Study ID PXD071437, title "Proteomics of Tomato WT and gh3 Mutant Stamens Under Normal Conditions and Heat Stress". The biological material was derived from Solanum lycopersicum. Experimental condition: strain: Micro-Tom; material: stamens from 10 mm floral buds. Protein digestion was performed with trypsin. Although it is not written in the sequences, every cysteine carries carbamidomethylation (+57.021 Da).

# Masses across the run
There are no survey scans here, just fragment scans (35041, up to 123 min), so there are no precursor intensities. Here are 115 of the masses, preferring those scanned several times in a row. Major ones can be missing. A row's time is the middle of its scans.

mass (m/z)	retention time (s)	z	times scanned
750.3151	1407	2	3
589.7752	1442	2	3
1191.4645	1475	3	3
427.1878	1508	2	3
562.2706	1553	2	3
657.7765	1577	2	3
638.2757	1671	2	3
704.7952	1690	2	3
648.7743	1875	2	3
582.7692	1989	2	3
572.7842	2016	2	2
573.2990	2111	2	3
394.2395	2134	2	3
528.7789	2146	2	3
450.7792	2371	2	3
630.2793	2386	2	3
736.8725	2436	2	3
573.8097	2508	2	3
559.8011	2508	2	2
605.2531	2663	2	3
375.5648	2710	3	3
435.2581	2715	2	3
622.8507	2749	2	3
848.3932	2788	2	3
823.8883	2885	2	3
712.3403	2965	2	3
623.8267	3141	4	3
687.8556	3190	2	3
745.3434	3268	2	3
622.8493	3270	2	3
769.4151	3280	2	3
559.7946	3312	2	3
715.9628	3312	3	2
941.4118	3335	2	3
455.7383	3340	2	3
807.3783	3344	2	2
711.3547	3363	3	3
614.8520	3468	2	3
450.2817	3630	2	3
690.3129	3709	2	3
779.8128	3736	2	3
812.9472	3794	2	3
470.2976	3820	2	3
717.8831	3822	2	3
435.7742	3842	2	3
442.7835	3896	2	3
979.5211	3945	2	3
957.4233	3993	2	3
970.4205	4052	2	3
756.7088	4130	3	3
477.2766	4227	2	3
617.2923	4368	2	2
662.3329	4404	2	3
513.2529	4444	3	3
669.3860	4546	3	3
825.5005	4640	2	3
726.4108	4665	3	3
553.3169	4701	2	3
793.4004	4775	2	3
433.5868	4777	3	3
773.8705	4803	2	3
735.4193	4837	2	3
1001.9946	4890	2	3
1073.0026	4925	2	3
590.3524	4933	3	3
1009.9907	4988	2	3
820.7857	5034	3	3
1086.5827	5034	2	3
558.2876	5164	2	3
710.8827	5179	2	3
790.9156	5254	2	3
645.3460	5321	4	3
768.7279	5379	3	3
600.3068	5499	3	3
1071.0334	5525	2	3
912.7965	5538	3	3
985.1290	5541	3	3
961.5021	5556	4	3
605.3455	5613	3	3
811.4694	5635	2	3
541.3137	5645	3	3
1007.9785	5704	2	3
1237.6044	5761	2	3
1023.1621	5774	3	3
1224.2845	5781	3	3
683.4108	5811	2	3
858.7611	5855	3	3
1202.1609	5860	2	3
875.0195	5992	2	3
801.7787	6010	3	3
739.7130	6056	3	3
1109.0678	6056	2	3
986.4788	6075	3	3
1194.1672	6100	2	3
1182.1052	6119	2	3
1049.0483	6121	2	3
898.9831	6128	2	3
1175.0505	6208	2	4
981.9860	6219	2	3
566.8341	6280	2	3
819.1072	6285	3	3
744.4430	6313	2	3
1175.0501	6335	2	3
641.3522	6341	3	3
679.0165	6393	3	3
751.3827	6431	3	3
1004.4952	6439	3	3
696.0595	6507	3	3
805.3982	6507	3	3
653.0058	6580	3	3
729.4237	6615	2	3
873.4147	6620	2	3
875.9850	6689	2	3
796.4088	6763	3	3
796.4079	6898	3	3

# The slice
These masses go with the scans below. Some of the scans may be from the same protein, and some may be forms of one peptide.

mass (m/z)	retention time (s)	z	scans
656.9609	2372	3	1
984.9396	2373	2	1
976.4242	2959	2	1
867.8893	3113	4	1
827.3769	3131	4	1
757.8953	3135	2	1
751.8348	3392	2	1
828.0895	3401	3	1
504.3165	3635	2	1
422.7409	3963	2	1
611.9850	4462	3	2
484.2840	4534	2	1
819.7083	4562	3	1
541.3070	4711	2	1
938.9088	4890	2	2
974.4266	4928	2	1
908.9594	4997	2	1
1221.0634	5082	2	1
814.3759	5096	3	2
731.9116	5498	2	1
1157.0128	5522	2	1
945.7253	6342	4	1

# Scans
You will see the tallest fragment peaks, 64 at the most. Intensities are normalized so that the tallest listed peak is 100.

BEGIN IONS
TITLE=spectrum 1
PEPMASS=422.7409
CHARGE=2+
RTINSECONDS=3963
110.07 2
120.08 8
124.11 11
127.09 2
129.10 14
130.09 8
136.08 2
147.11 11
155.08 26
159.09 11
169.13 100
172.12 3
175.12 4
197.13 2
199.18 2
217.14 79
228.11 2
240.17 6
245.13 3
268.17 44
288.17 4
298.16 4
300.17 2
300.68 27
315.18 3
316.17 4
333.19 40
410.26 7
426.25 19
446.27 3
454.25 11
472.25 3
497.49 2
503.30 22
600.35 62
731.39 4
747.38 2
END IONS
Assignment: IMPGLWK, probability 99%
Protein: Cytochrome b-c1 complex subunit 8 (A0A3Q7H4G3)
Marked peaks: 147.11 -> y1, 333.19 -> y2, 446.27 -> y3, 503.30 -> y4, 600.35 -> y5, 300.68 -> y5^2+, 731.39 -> y6, 245.13 -> b2, 129.10 -> y1-18, 130.09 -> y1-17, 315.18 -> y2-18, 316.17 -> y2-17, 217.14 -> a2, 127.09 -> internal-PG-28, 155.08 -> internal-PG, 268.17 -> internal-PGL, 300.17 -> internal-LW, 454.25 -> internal-PGLW, 159.09 -> immonium W

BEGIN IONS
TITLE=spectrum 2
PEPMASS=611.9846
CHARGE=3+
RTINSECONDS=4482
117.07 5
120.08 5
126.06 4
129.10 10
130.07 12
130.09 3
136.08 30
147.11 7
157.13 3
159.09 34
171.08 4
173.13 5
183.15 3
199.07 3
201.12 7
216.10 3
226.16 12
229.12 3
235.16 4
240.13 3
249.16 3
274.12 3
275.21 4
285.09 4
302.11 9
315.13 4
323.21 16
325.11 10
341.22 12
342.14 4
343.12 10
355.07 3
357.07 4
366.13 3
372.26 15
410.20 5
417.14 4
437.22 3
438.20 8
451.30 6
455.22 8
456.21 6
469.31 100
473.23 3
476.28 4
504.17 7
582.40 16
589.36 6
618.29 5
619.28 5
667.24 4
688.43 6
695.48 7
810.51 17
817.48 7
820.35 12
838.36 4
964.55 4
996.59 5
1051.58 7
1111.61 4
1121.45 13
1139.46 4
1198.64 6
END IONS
Assignment: QSGSLYSDWDILPPKK, probability 99%
Protein: Calreticulin (A0A3Q7ENN1)
Marked peaks: 147.11 -> y1, 275.21 -> y2, 372.26 -> y3, 469.31 -> y4, 235.16 -> y4^2+, 582.40 -> y5, 695.48 -> y6, 810.51 -> y7, 996.59 -> y8, 1111.61 -> y9, 1198.64 -> y10, 216.10 -> b2, 473.23 -> b5, 838.36 -> b8, 1139.46 -> b10, 129.10 -> y1-18, 130.09 -> y1-17, 451.30 -> y4-18, 199.07 -> b2-17, 342.14 -> b4-18, 343.12 -> b4-17, 455.22 -> b5-18, 456.21 -> b5-17, 618.29 -> b6-18, 820.35 -> b8-18, 1121.45 -> b10-18, 173.13 -> internal-SL-28, 201.12 -> internal-SL, 226.16 -> internal-PK, 229.12 -> internal-DI, 274.12 -> internal-DW-28, 302.11 -> internal-DW, 323.21 -> internal-PPK, 366.13 -> internal-YSD, 417.14 -> internal-DWD, 504.17 -> internal-SDWD, 136.08 -> immonium Y, 159.09 -> immonium W

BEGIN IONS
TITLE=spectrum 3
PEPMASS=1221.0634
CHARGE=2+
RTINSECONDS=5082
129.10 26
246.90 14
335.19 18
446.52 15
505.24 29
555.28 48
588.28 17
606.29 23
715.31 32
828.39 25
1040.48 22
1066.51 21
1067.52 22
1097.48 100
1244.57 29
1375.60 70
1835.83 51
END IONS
Assignment: KFGGDTPYSIMFGPDICGYSTK, probability 90%
Protein: Calreticulin (A0A3Q7ENN1)
Marked peaks: 335.19 -> y3, 555.28 -> y5, 715.31 -> y6, 828.39 -> y7, 1040.48 -> y9, 1097.48 -> y10, 1244.57 -> y11, 1375.60 -> y12, 1835.83 -> y16, 505.24 -> b5, 606.29 -> b6, 1066.51 -> b10, 129.10 -> y1-18, 588.28 -> b6-18

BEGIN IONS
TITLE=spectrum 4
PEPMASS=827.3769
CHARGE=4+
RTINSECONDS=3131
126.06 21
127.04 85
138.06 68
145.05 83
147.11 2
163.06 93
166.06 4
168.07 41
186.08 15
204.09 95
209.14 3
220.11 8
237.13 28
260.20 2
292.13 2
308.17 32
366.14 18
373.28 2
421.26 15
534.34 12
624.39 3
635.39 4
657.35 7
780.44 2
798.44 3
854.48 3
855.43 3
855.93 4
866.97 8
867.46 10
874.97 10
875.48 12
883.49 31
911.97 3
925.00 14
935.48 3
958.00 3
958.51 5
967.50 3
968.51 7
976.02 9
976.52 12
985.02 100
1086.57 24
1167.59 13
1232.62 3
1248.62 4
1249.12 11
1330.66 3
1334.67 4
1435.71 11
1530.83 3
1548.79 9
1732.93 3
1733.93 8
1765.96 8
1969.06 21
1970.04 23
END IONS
Assignment: VHAILTYN(+1540.53)ETNHLIK, probability 90%
Protein: Calreticulin (A0A3Q7ENN1)
Marked peaks: 147.11 -> y1, 260.20 -> y2, 373.28 -> y3, 624.39 -> y5, 854.48 -> y7, 968.51 -> y8, 1232.62 -> y10, 237.13 -> b2, 308.17 -> b3, 421.26 -> b4, 534.34 -> b5, 635.39 -> b6, 780.44 -> b7-18, 209.14 -> a2, 138.06 -> ox HexNAc fragment, 168.07 -> ox HexNAc-2H2O, 186.08 -> ox HexNAc-H2O, 204.09 -> ox HexNAc, 366.14 -> ox HexHexNAc, 883.49 -> Y0^2+, 985.02 -> Y1^2+, 1086.57 -> Y2^2+, 1167.59 -> Y3^2+, 1248.62 -> Y4^2+, 1765.96 -> Y0, 1969.06 -> Y1, 1249.12 -> Y4^2+ iso1

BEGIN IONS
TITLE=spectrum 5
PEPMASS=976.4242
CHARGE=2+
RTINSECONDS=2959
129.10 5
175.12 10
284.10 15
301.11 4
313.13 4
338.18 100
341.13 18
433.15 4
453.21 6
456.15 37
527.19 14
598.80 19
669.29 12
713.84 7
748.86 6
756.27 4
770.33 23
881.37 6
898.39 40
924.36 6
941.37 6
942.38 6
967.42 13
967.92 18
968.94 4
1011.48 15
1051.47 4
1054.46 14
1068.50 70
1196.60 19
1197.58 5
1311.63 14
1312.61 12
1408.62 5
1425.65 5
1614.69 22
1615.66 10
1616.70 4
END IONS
Assignment: WN(-17.03)GDANDKGIQTSEDYR, probability 70%
Protein: Calreticulin (A0A3Q7ENN1), if the peptide is right
Marked peaks: 175.12 -> y1, 338.18 -> y2, 453.21 -> y3, 669.29 -> y5, 770.33 -> y6, 898.39 -> y7, 1011.48 -> y8, 1068.50 -> y9, 1196.60 -> y10, 598.80 -> y10^2+, 1311.63 -> y11, 1425.65 -> y12, 748.86 -> y13^2+, 284.10 -> b2, 341.13 -> b3, 456.15 -> b4, 527.19 -> b5, 756.27 -> b7, 941.37 -> b9, 1054.46 -> b10, 1614.69 -> b15, 881.37 -> y7-17, 1051.47 -> y9-17, 1408.62 -> y12-17, 924.36 -> b9-17, 313.13 -> a3, 967.42 -> precursor-18^2+, 967.92 -> precursor-17^2+, 301.11 -> internal-DAN, 942.38 -> b9 iso1

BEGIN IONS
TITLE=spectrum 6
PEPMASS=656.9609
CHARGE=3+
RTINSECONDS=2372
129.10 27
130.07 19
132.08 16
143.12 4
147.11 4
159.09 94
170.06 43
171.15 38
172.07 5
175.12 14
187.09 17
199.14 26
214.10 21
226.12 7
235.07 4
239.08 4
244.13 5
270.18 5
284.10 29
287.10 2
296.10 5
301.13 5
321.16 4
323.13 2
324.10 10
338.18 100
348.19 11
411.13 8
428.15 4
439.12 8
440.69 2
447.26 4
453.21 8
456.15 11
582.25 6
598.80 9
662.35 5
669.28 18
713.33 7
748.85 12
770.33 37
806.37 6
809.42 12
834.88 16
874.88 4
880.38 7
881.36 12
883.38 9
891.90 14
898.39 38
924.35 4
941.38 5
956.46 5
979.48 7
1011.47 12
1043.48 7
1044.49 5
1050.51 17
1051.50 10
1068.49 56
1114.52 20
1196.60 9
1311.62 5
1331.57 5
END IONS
Assignment: WNGDANDKGIQTSEDYR, probability 99%
Protein: Calreticulin (A0A3Q7ENN1)
Marked peaks: 175.12 -> y1, 338.18 -> y2, 453.21 -> y3, 582.25 -> y4, 669.28 -> y5, 770.33 -> y6, 898.39 -> y7, 1011.47 -> y8, 1068.49 -> y9, 1196.60 -> y10, 598.80 -> y10^2+, 1311.62 -> y11, 713.33 -> y12^2+, 748.85 -> y13^2+, 806.37 -> y14^2+, 834.88 -> y15^2+, 891.90 -> y16^2+, 301.13 -> b2, 321.16 -> y2-17, 880.38 -> y7-18, 881.36 -> y7-17, 440.69 -> y7-18^2+, 284.10 -> b2-17, 456.15 -> b4-17, 941.38 -> b9-17, 172.07 -> internal-NG, 244.13 -> internal-DK, 287.10 -> internal-NGD, 159.09 -> immonium W
Probable co-eluting peptide: VVASM(+15.99)FNTVSNK (2+), giving 147.11 -> y1, 199.14 -> b2, 270.18 -> b3, 348.19 -> y3, 447.26 -> y4, 662.35 -> y6, 809.42 -> y7, 956.46 -> y8, 1043.48 -> y9, 1114.52 -> y10

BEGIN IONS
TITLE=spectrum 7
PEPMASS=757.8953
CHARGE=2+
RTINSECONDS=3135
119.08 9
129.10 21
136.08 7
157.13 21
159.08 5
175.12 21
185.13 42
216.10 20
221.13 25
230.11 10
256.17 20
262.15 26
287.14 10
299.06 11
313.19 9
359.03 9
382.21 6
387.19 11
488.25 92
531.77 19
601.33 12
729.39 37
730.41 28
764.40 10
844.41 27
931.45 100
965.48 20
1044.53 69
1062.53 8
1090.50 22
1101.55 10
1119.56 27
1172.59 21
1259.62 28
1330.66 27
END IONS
Assignment: IAASQLSDQLPESR, probability 99%
Protein: TOG domain-containing protein (LOC101248933, A0A3Q7F8F8)
Marked peaks: 175.12 -> y1, 262.15 -> y2, 488.25 -> y4, 601.33 -> y5, 729.39 -> y6, 844.41 -> y7, 931.45 -> y8, 1044.53 -> y9, 1172.59 -> y10, 1259.62 -> y11, 1330.66 -> y12, 185.13 -> b2, 256.17 -> b3, 157.13 -> a2, 159.08 -> internal-AS, 216.10 -> internal-SQ, 230.11 -> internal-AAS, 287.14 -> internal-ASQ

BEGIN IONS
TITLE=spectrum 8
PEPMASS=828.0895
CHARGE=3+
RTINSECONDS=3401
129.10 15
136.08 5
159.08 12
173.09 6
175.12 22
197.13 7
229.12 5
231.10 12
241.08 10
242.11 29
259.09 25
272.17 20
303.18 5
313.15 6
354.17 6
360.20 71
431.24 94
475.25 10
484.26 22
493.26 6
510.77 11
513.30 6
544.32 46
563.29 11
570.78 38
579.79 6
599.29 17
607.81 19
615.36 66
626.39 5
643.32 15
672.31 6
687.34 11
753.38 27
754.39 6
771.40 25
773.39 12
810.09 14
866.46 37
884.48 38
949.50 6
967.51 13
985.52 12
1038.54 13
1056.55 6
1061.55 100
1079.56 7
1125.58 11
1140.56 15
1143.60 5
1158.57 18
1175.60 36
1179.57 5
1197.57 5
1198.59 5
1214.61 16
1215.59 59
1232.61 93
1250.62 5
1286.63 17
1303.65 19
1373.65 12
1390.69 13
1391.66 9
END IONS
Assignment: not identified

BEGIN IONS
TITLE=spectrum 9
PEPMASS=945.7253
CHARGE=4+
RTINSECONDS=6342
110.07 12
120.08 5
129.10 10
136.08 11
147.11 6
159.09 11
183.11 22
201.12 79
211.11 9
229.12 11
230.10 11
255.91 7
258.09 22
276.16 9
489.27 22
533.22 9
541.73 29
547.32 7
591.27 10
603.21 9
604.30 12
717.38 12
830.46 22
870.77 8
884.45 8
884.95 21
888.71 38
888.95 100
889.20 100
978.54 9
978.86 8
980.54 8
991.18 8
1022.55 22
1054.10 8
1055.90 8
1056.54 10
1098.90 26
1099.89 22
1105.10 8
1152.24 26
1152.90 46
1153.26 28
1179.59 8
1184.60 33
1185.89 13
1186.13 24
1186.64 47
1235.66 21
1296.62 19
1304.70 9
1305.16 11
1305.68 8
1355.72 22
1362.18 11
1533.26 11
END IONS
Assignment: EVPCETDQLTHVYTFILRPDATYSILIDNVEK, probability 90%
Protein: Calreticulin (A0A3Q7ENN1)
Marked peaks: 147.11 -> y1, 276.16 -> y2, 489.27 -> y4, 604.30 -> y5, 717.38 -> y6, 830.46 -> y7, 980.54 -> y17^2+, 1186.13 -> y20^2+, 1235.66 -> y21^2+, 1055.90 -> y27^3+, 1098.90 -> y28^3+, 1152.24 -> y29^3+, 1184.60 -> y30^3+, 229.12 -> b2, 129.10 -> y1-18, 211.11 -> b2-18, 201.12 -> a2, 603.21 -> internal-PCETD, 110.07 -> immonium H, 120.08 -> immonium F, 136.08 -> immonium Y, 1186.64 -> y20^2+ iso1

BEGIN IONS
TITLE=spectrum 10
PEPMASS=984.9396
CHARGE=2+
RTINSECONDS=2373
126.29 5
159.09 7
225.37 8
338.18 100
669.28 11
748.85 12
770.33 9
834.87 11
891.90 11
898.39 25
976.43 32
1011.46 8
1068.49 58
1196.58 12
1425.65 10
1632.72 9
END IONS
The same neutral mass as scan 6, at another charge and at about the same time. The peaks in common include that scan's y6, y7, y8, y9, y10, y13^2+, y15^2+ and y16^2+.
Assignment: WNGDANDKGIQTSEDYR, probability 99%
Protein: Calreticulin (A0A3Q7ENN1)
Marked peaks: 338.18 -> y2, 669.28 -> y5, 770.33 -> y6, 898.39 -> y7, 1011.46 -> y8, 1068.49 -> y9, 1196.58 -> y10, 1425.65 -> y12, 748.85 -> y13^2+, 834.87 -> y15^2+, 891.90 -> y16^2+, 976.43 -> precursor-17^2+, 159.09 -> immonium W

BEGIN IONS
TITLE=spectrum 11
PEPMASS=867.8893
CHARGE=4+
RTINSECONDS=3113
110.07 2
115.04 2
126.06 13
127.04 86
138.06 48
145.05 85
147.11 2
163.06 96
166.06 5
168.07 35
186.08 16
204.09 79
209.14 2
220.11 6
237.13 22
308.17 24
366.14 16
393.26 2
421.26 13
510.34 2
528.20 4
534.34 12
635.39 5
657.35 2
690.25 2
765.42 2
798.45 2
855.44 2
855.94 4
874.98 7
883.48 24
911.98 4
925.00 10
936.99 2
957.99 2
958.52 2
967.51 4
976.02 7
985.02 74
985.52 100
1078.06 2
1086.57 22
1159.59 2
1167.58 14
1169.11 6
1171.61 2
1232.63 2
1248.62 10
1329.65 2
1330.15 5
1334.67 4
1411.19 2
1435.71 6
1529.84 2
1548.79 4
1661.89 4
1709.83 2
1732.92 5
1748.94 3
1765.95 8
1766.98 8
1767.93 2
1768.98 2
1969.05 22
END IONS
Assignment: VHAILTYN(+1702.58)ETNHLIK, probability 90%
Protein: Calreticulin (A0A3Q7ENN1)
Marked peaks: 147.11 -> y1, 510.34 -> y4, 1232.63 -> y10, 1529.84 -> y13, 765.42 -> y13^2+, 237.13 -> b2, 308.17 -> b3, 421.26 -> b4, 534.34 -> b5, 635.39 -> b6, 798.45 -> b7, 209.14 -> a2, 393.26 -> a4, 138.06 -> ox HexNAc fragment, 168.07 -> ox HexNAc-2H2O, 186.08 -> ox HexNAc-H2O, 204.09 -> ox HexNAc, 366.14 -> ox HexHexNAc, 528.20 -> ox Hex2HexNAc, 883.48 -> Y0^2+, 985.02 -> Y1^2+, 1086.57 -> Y2^2+, 1167.58 -> Y3^2+, 1248.62 -> Y4^2+, 1329.65 -> Y5^2+, 1765.95 -> Y0, 1969.05 -> Y1, 110.07 -> immonium H, 985.52 -> Y1^2+ iso1, 1330.15 -> Y5^2+ iso1

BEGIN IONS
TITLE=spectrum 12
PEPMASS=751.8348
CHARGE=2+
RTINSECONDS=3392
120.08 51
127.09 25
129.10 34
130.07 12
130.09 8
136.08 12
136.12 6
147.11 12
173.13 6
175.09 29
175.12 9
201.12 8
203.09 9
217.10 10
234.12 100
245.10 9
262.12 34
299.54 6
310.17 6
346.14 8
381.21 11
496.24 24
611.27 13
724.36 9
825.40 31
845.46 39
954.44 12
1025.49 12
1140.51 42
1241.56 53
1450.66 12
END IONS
Assignment: NFTDAETLDDAYK, probability 99%
Protein: S5 DRBM domain-containing protein (A0A3Q7IRK5)
Marked peaks: 147.11 -> y1, 310.17 -> y2, 381.21 -> y3, 496.24 -> y4, 611.27 -> y5, 724.36 -> y6, 825.40 -> y7, 954.44 -> y8, 1025.49 -> y9, 1140.51 -> y10, 1241.56 -> y11, 262.12 -> b2, 129.10 -> y1-18, 130.09 -> y1-17, 245.10 -> b2-17, 346.14 -> b3-17, 234.12 -> a2, 120.08 -> immonium F, 136.08 -> immonium Y

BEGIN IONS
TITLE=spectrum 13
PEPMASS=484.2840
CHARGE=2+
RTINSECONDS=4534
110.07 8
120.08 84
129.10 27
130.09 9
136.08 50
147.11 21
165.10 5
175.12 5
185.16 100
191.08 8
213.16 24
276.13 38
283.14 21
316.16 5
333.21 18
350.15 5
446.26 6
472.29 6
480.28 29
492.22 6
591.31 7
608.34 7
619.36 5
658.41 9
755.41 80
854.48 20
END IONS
Assignment: LVFQFSVK, probability 99%
Protein: Calreticulin (A0A3Q7ENN1)
Marked peaks: 147.11 -> y1, 333.21 -> y3, 480.28 -> y4, 608.34 -> y5, 755.41 -> y6, 854.48 -> y7, 213.16 -> b2, 129.10 -> y1-18, 130.09 -> y1-17, 591.31 -> y5-17, 185.16 -> a2, 276.13 -> internal-FQ, 120.08 -> immonium F

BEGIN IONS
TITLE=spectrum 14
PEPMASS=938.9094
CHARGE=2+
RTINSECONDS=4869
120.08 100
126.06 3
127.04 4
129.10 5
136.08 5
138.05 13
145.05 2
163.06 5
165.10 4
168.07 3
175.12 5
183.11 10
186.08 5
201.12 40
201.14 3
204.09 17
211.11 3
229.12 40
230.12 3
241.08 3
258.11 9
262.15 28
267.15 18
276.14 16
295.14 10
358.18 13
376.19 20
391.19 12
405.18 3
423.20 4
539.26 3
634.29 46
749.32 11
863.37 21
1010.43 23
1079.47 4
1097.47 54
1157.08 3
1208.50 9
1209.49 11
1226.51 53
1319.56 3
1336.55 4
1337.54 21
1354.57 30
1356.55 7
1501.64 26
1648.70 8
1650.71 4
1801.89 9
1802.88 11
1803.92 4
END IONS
Assignment: EVFFQESFNDGWESR, probability 99%
Protein: Calreticulin (A0A3Q7ENN1)
Marked peaks: 175.12 -> y1, 262.15 -> y2, 391.19 -> y3, 634.29 -> y5, 749.32 -> y6, 863.37 -> y7, 1010.43 -> y8, 1097.47 -> y9, 1226.51 -> y10, 1354.57 -> y11, 1501.64 -> y12, 1648.70 -> y13, 229.12 -> b2, 376.19 -> b3, 1208.50 -> y10-18, 1209.49 -> y10-17, 1336.55 -> y11-18, 1337.54 -> y11-17, 211.11 -> b2-18, 358.18 -> b3-18, 201.12 -> a2, 258.11 -> internal-QE, 267.15 -> internal-FF-28, 276.14 -> internal-FQ, 295.14 -> internal-FF, 405.18 -> internal-FQE, 423.20 -> internal-FFQ, 120.08 -> immonium F

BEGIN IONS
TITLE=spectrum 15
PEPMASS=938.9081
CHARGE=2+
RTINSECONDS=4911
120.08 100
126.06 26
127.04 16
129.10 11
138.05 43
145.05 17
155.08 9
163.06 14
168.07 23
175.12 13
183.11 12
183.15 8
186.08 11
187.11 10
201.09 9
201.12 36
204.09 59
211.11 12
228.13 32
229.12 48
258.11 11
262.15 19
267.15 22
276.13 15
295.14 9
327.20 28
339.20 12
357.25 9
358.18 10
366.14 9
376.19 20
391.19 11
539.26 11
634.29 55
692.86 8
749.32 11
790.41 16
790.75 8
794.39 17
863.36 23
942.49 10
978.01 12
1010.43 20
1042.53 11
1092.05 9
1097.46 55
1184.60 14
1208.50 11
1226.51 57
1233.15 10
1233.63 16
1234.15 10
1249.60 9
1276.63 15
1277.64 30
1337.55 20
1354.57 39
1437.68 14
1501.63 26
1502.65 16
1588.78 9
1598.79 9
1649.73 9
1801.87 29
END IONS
The same precursor as scan 14. The peaks in common include scan 14's y5, y6, y7, y8, y9, y10, y11 and y12.
Assignment: EVFFQESFNDGWESR, probability 99%
Protein: Calreticulin (A0A3Q7ENN1)
Marked peaks: 175.12 -> y1, 262.15 -> y2, 391.19 -> y3, 634.29 -> y5, 749.32 -> y6, 863.36 -> y7, 1010.43 -> y8, 1097.46 -> y9, 1226.51 -> y10, 1354.57 -> y11, 1501.63 -> y12, 229.12 -> b2, 376.19 -> b3, 1208.50 -> y10-18, 1337.55 -> y11-17, 211.11 -> b2-18, 358.18 -> b3-18, 201.12 -> a2, 258.11 -> internal-QE, 267.15 -> internal-FF-28, 276.13 -> internal-FQ, 295.14 -> internal-FF, 120.08 -> immonium F

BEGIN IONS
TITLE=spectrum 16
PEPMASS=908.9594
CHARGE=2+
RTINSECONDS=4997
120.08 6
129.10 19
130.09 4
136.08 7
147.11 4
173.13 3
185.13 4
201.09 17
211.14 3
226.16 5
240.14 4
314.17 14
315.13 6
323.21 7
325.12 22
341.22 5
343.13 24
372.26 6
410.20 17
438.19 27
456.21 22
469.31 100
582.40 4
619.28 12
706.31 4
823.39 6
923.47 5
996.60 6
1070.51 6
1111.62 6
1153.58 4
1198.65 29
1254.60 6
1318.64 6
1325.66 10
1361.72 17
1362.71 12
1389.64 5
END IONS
Relative to scan 2, the neutral mass is about 17.03 Da lighter. Shared peaks include scan 2's y1, y3, y4, y5, y8, y9 and y10. Moved by the same mass: scan 2's b5 to 456.21.
Assignment: (-17.03)-QSGSLYSDWDILPPKK, probability 99%
Protein: Calreticulin (A0A3Q7ENN1)
Marked peaks: 147.11 -> y1, 372.26 -> y3, 469.31 -> y4, 582.40 -> y5, 996.60 -> y8, 1111.62 -> y9, 1198.65 -> y10, 1361.72 -> y11, 343.13 -> b4, 456.21 -> b5, 619.28 -> b6, 706.31 -> b7, 129.10 -> y1-18, 130.09 -> y1-17, 325.12 -> b4-18, 438.19 -> b5-18, 315.13 -> a4, 211.14 -> internal-LP, 226.16 -> internal-PK, 323.21 -> internal-PPK, 136.08 -> immonium Y

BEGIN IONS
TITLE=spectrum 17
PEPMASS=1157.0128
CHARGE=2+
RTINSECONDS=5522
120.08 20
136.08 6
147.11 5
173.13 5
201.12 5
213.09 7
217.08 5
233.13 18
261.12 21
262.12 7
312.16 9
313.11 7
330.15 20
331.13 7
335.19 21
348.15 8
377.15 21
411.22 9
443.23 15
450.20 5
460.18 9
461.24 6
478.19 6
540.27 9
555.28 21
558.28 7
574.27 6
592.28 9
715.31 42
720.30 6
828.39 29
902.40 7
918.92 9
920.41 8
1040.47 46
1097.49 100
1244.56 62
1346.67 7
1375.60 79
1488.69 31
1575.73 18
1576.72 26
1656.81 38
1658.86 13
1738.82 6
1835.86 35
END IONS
Compared with scan 3, the neutral mass is about 128.10 Da lighter. Recurring here: scan 3's y5, y6, y7, y9, y10, y11, y12 and y16. Moved by the same mass: that scan's b5 to 377.15 (b4 here), b6 to 478.19 (b5 here).
Assignment: FGGDTPYSIMFGPDICGYSTK, probability 99%
Protein: Calreticulin (A0A3Q7ENN1)
Marked peaks: 147.11 -> y1, 335.19 -> y3, 555.28 -> y5, 715.31 -> y6, 828.39 -> y7, 1040.47 -> y9, 1097.49 -> y10, 1244.56 -> y11, 1375.60 -> y12, 1488.69 -> y13, 1575.73 -> y14, 1835.86 -> y16, 262.12 -> b3, 377.15 -> b4, 478.19 -> b5, 460.18 -> b5-18, 720.30 -> b7-18, 920.41 -> b9-18, 450.20 -> a5, 173.13 -> internal-SI-28, 201.12 -> internal-SI, 213.09 -> internal-PD, 217.08 -> internal-DT, 233.13 -> internal-PY-28, 261.12 -> internal-PY, 330.15 -> internal-PYS-18, 331.13 -> internal-GGDT, 348.15 -> internal-PYS, 461.24 -> internal-PYSI, 592.28 -> internal-PYSIM, 120.08 -> immonium F, 136.08 -> immonium Y, 1576.72 -> y14 iso1

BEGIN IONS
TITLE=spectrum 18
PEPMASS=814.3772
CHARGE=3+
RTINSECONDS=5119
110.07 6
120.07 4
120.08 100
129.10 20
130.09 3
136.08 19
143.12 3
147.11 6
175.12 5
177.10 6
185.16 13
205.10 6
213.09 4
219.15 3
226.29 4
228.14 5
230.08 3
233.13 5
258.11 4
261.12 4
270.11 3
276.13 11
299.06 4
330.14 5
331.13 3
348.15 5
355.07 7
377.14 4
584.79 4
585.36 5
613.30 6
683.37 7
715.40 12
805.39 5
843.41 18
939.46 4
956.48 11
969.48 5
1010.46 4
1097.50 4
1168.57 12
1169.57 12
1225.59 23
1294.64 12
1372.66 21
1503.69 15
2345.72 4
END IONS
Relative to scan 17, the neutral mass is about 128.10 Da heavier. Shared peaks include scan 17's b4 and y1. Shifted by that mass: that scan's y5 to 683.37 (y6 here), y6 to 843.41 (y7 here), y7 to 956.48 (y8 here), y9 to 1168.57 (y10 here), y10 to 1225.59 (y11 here).
Assignment: FGGDTPYSIMFGPDICGYSTKK, probability 90%
Protein: Calreticulin (A0A3Q7ENN1)
Marked peaks: 147.11 -> y1, 683.37 -> y6, 843.41 -> y7, 956.48 -> y8, 1168.57 -> y10, 584.79 -> y10^2+, 1225.59 -> y11, 613.30 -> y11^2+, 1372.66 -> y12, 1503.69 -> y13, 205.10 -> b2, 377.14 -> b4, 129.10 -> y1-18, 130.09 -> y1-17, 939.46 -> y8-17, 177.10 -> a2, 213.09 -> internal-PD, 230.08 -> internal-GGD, 233.13 -> internal-PY-28, 261.12 -> internal-PY, 270.11 -> internal-GPD, 330.14 -> internal-PYS-18, 331.13 -> internal-GGDT, 348.15 -> internal-PYS, 120.08 -> immonium F, 136.08 -> immonium Y, 1169.57 -> y10 iso1

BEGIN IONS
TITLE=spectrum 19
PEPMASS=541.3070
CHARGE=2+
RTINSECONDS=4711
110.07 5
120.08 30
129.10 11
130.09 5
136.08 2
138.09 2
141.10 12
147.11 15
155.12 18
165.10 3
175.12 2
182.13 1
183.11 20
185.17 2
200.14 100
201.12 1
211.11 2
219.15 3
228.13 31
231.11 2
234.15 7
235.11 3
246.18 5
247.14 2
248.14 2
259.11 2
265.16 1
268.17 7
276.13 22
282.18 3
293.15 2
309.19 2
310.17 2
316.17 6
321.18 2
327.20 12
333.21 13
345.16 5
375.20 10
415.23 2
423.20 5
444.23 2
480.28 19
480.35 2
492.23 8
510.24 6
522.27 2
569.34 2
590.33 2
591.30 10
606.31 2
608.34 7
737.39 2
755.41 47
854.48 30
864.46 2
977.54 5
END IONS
Against scan 13, this peptide measures about 114.05 Da heavier. Recurring here: scan 13's y1, y3, y4, y5, y6 and y7. Moved by the same mass: that scan's b2 to 327.20 (b3 here).
Assignment: NLVFQFSVK, probability 99%
Protein: Calreticulin (A0A3Q7ENN1)
Marked peaks: 147.11 -> y1, 246.18 -> y2, 333.21 -> y3, 480.28 -> y4, 608.34 -> y5, 755.41 -> y6, 854.48 -> y7, 228.13 -> b2, 327.20 -> b3, 129.10 -> y1-18, 130.09 -> y1-17, 590.33 -> y5-18, 737.39 -> y6-18, 211.11 -> b2-17, 309.19 -> b3-18, 310.17 -> b3-17, 200.14 -> a2, 219.15 -> internal-VF-28, 235.11 -> internal-FS, 247.14 -> internal-VF, 248.14 -> internal-FQ-28, 276.13 -> internal-FQ, 375.20 -> internal-VFQ, 423.20 -> internal-FQF, 522.27 -> internal-VFQF, 120.08 -> immonium F

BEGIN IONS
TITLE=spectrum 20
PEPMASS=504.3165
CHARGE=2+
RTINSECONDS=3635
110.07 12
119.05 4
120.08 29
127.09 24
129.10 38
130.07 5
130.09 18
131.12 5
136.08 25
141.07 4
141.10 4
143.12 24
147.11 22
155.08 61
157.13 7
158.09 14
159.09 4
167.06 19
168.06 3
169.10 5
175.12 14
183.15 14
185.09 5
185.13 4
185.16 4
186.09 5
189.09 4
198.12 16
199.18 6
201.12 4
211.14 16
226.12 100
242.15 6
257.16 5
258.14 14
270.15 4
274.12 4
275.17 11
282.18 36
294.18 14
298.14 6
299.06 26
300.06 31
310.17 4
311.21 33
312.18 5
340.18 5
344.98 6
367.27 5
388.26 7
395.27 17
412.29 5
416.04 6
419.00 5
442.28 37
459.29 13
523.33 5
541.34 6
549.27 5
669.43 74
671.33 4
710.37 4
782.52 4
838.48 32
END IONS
Assignment: GPAIPIALQK, probability 99%
Protein: S5 DRBM domain-containing protein (A0A3Q7IRK5)
Marked peaks: 147.11 -> y1, 275.17 -> y2, 388.26 -> y3, 459.29 -> y4, 669.43 -> y6, 782.52 -> y7, 155.08 -> b2, 226.12 -> b3, 129.10 -> y1-18, 130.09 -> y1-17, 257.16 -> y2-18, 258.14 -> y2-17, 127.09 -> a2, 198.12 -> a3, 282.18 -> internal-PAI, 395.27 -> internal-AIPI, 523.33 -> internal-PIALQ

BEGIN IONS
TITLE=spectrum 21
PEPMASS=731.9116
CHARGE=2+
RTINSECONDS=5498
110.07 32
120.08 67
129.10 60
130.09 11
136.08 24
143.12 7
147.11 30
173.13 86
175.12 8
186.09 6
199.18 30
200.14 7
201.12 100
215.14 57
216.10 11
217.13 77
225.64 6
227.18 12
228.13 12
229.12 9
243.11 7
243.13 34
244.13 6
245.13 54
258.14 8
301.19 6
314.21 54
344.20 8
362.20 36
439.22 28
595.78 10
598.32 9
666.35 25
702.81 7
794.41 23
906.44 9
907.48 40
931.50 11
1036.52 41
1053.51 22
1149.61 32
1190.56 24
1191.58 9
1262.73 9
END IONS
Assignment: SLLLELQNIYEK, probability 99%
Protein: TOG domain-containing protein (LOC101248933, A0A3Q7F8F8)
Marked peaks: 147.11 -> y1, 439.22 -> y3, 666.35 -> y5, 794.41 -> y6, 907.48 -> y7, 1036.52 -> y8, 1149.61 -> y9, 201.12 -> b2, 314.21 -> b3, 129.10 -> y1-18, 130.09 -> y1-17, 258.14 -> y2-18, 173.13 -> a2, 199.18 -> internal-LL-28, 200.14 -> internal-NI-28, 215.14 -> internal-LE-28, 227.18 -> internal-LL, 228.13 -> internal-NI, 243.11 -> internal-QN, 243.13 -> internal-LE, 136.08 -> immonium Y

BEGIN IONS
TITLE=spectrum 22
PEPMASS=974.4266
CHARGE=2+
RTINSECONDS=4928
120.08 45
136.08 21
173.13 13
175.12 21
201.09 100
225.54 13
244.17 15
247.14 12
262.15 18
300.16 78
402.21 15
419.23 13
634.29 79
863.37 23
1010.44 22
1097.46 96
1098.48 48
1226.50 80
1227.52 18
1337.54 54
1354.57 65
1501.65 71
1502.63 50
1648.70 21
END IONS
Relative to scan 14, this peptide measures about 71.03 Da heavier. Recurring here: that scan's y5, y7, y8, y9, y10, y11, y12 and y13. Moved by the same mass: scan 14's b2 to 300.16 (b3 here).
Assignment: AEVFFQESFNDGWESR, probability 99%
Protein: Calreticulin (A0A3Q7ENN1)
Marked peaks: 175.12 -> y1, 262.15 -> y2, 634.29 -> y5, 863.37 -> y7, 1010.44 -> y8, 1097.46 -> y9, 1226.50 -> y10, 1354.57 -> y11, 1501.65 -> y12, 1648.70 -> y13, 201.09 -> b2, 300.16 -> b3, 1337.54 -> y11-17, 247.14 -> internal-VF, 120.08 -> immonium F

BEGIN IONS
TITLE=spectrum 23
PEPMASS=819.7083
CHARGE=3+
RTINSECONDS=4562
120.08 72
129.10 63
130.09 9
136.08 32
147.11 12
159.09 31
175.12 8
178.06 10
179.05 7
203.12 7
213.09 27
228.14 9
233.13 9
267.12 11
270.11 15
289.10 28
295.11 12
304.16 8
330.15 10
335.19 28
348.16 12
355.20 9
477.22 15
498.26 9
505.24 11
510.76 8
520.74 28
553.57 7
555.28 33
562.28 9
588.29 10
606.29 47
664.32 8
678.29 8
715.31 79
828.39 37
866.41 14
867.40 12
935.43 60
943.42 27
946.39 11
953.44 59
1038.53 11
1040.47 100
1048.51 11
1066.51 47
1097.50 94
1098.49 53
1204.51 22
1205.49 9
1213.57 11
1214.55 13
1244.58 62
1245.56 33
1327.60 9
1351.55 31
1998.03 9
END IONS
Relative to scan 3, this peptide measures about 15.99 Da heavier. Recurring here: scan 3's b6, b10, y3, y5, y6, y7, y9 and y10.
Assignment: KFGGDTPYSIM(+15.99)FGPDICGYSTK, probability 99%
Protein: Calreticulin (A0A3Q7ENN1)
Marked peaks: 147.11 -> y1, 335.19 -> y3, 498.26 -> y4, 555.28 -> y5, 715.31 -> y6, 828.39 -> y7, 943.42 -> y8, 1040.47 -> y9, 520.74 -> y9^2+, 1097.50 -> y10, 505.24 -> b5, 606.29 -> b6, 866.41 -> b8, 953.44 -> b9, 477.22 -> b9^2+, 1066.51 -> b10, 1213.57 -> b11, 129.10 -> y1-18, 130.09 -> y1-17, 159.09 -> y3-18^2+, 1327.60 -> y12-64, 588.29 -> b6-18, 935.43 -> b9-18, 1048.51 -> b10-18, 1038.53 -> a10, 213.09 -> internal-PD, 267.12 -> internal-M(+15.99)F-28, 270.11 -> internal-GPD, 295.11 -> internal-M(+15.99)F, 348.16 -> internal-SIM(+15.99), 120.08 -> immonium F, 136.08 -> immonium Y

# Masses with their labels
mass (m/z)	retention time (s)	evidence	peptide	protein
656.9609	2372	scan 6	WNGDANDKGIQTSEDYR	Calreticulin (A0A3Q7ENN1)
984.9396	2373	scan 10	WNGDANDKGIQTSEDYR	Calreticulin (A0A3Q7ENN1)
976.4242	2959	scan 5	WN(-17.03)GDANDKGIQTSEDYR (uncertain)	Calreticulin (A0A3Q7ENN1), if the peptide is right
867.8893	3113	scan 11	VHAILTYN(+1702.58)ETNHLIK	Calreticulin (A0A3Q7ENN1)
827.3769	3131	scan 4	VHAILTYN(+1540.53)ETNHLIK	Calreticulin (A0A3Q7ENN1)
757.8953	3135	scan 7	IAASQLSDQLPESR	TOG domain-containing protein (A0A3Q7F8F8)
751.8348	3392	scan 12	NFTDAETLDDAYK	S5 DRBM domain-containing protein (A0A3Q7IRK5)
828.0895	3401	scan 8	unknown	-
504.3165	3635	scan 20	GPAIPIALQK	S5 DRBM domain-containing protein (A0A3Q7IRK5)
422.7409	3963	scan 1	IMPGLWK	Cytochrome b-c1 complex subunit 8 (A0A3Q7H4G3)
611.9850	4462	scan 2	QSGSLYSDWDILPPKK	Calreticulin (A0A3Q7ENN1)
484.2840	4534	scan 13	LVFQFSVK	Calreticulin (A0A3Q7ENN1)
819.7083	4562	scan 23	KFGGDTPYSIM(+15.99)FGPDICGYSTK	Calreticulin (A0A3Q7ENN1)
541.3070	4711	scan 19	NLVFQFSVK	Calreticulin (A0A3Q7ENN1)
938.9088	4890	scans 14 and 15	EVFFQESFNDGWESR	Calreticulin (A0A3Q7ENN1)
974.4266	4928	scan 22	AEVFFQESFNDGWESR	Calreticulin (A0A3Q7ENN1)
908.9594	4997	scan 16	(-17.03)-QSGSLYSDWDILPPKK	Calreticulin (A0A3Q7ENN1)
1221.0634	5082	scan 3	KFGGDTPYSIMFGPDICGYSTK	Calreticulin (A0A3Q7ENN1)
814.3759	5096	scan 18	FGGDTPYSIMFGPDICGYSTKK	Calreticulin (A0A3Q7ENN1)
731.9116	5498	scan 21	SLLLELQNIYEK	TOG domain-containing protein (A0A3Q7F8F8)
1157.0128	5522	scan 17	FGGDTPYSIMFGPDICGYSTK	Calreticulin (A0A3Q7ENN1)
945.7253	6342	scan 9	EVPCETDQLTHVYTFILRPDATYSILIDNVEK	Calreticulin (A0A3Q7ENN1)

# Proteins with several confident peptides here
- Scans 2, 3, 4, 6, 9, 10, 11, 13, 14, 15, 16, 17, 18, 19, 22 and 23: 11 peptides of Calreticulin (A0A3Q7ENN1). These scans cover residues 27-42, 65-81, 98-106, 129-166 and 168-215 of its 390 residues. Scan 5 may belong here too.
- Scans 7 and 21: 2 peptides of TOG domain-containing protein (LOC101248933, A0A3Q7F8F8). These scans cover residues 253-266 and 271-282 of its 341 residues.
- Scans 12 and 20: 2 peptides of S5 DRBM domain-containing protein (A0A3Q7IRK5). These scans cover residues 130-142 and 353-362 of its 839 residues.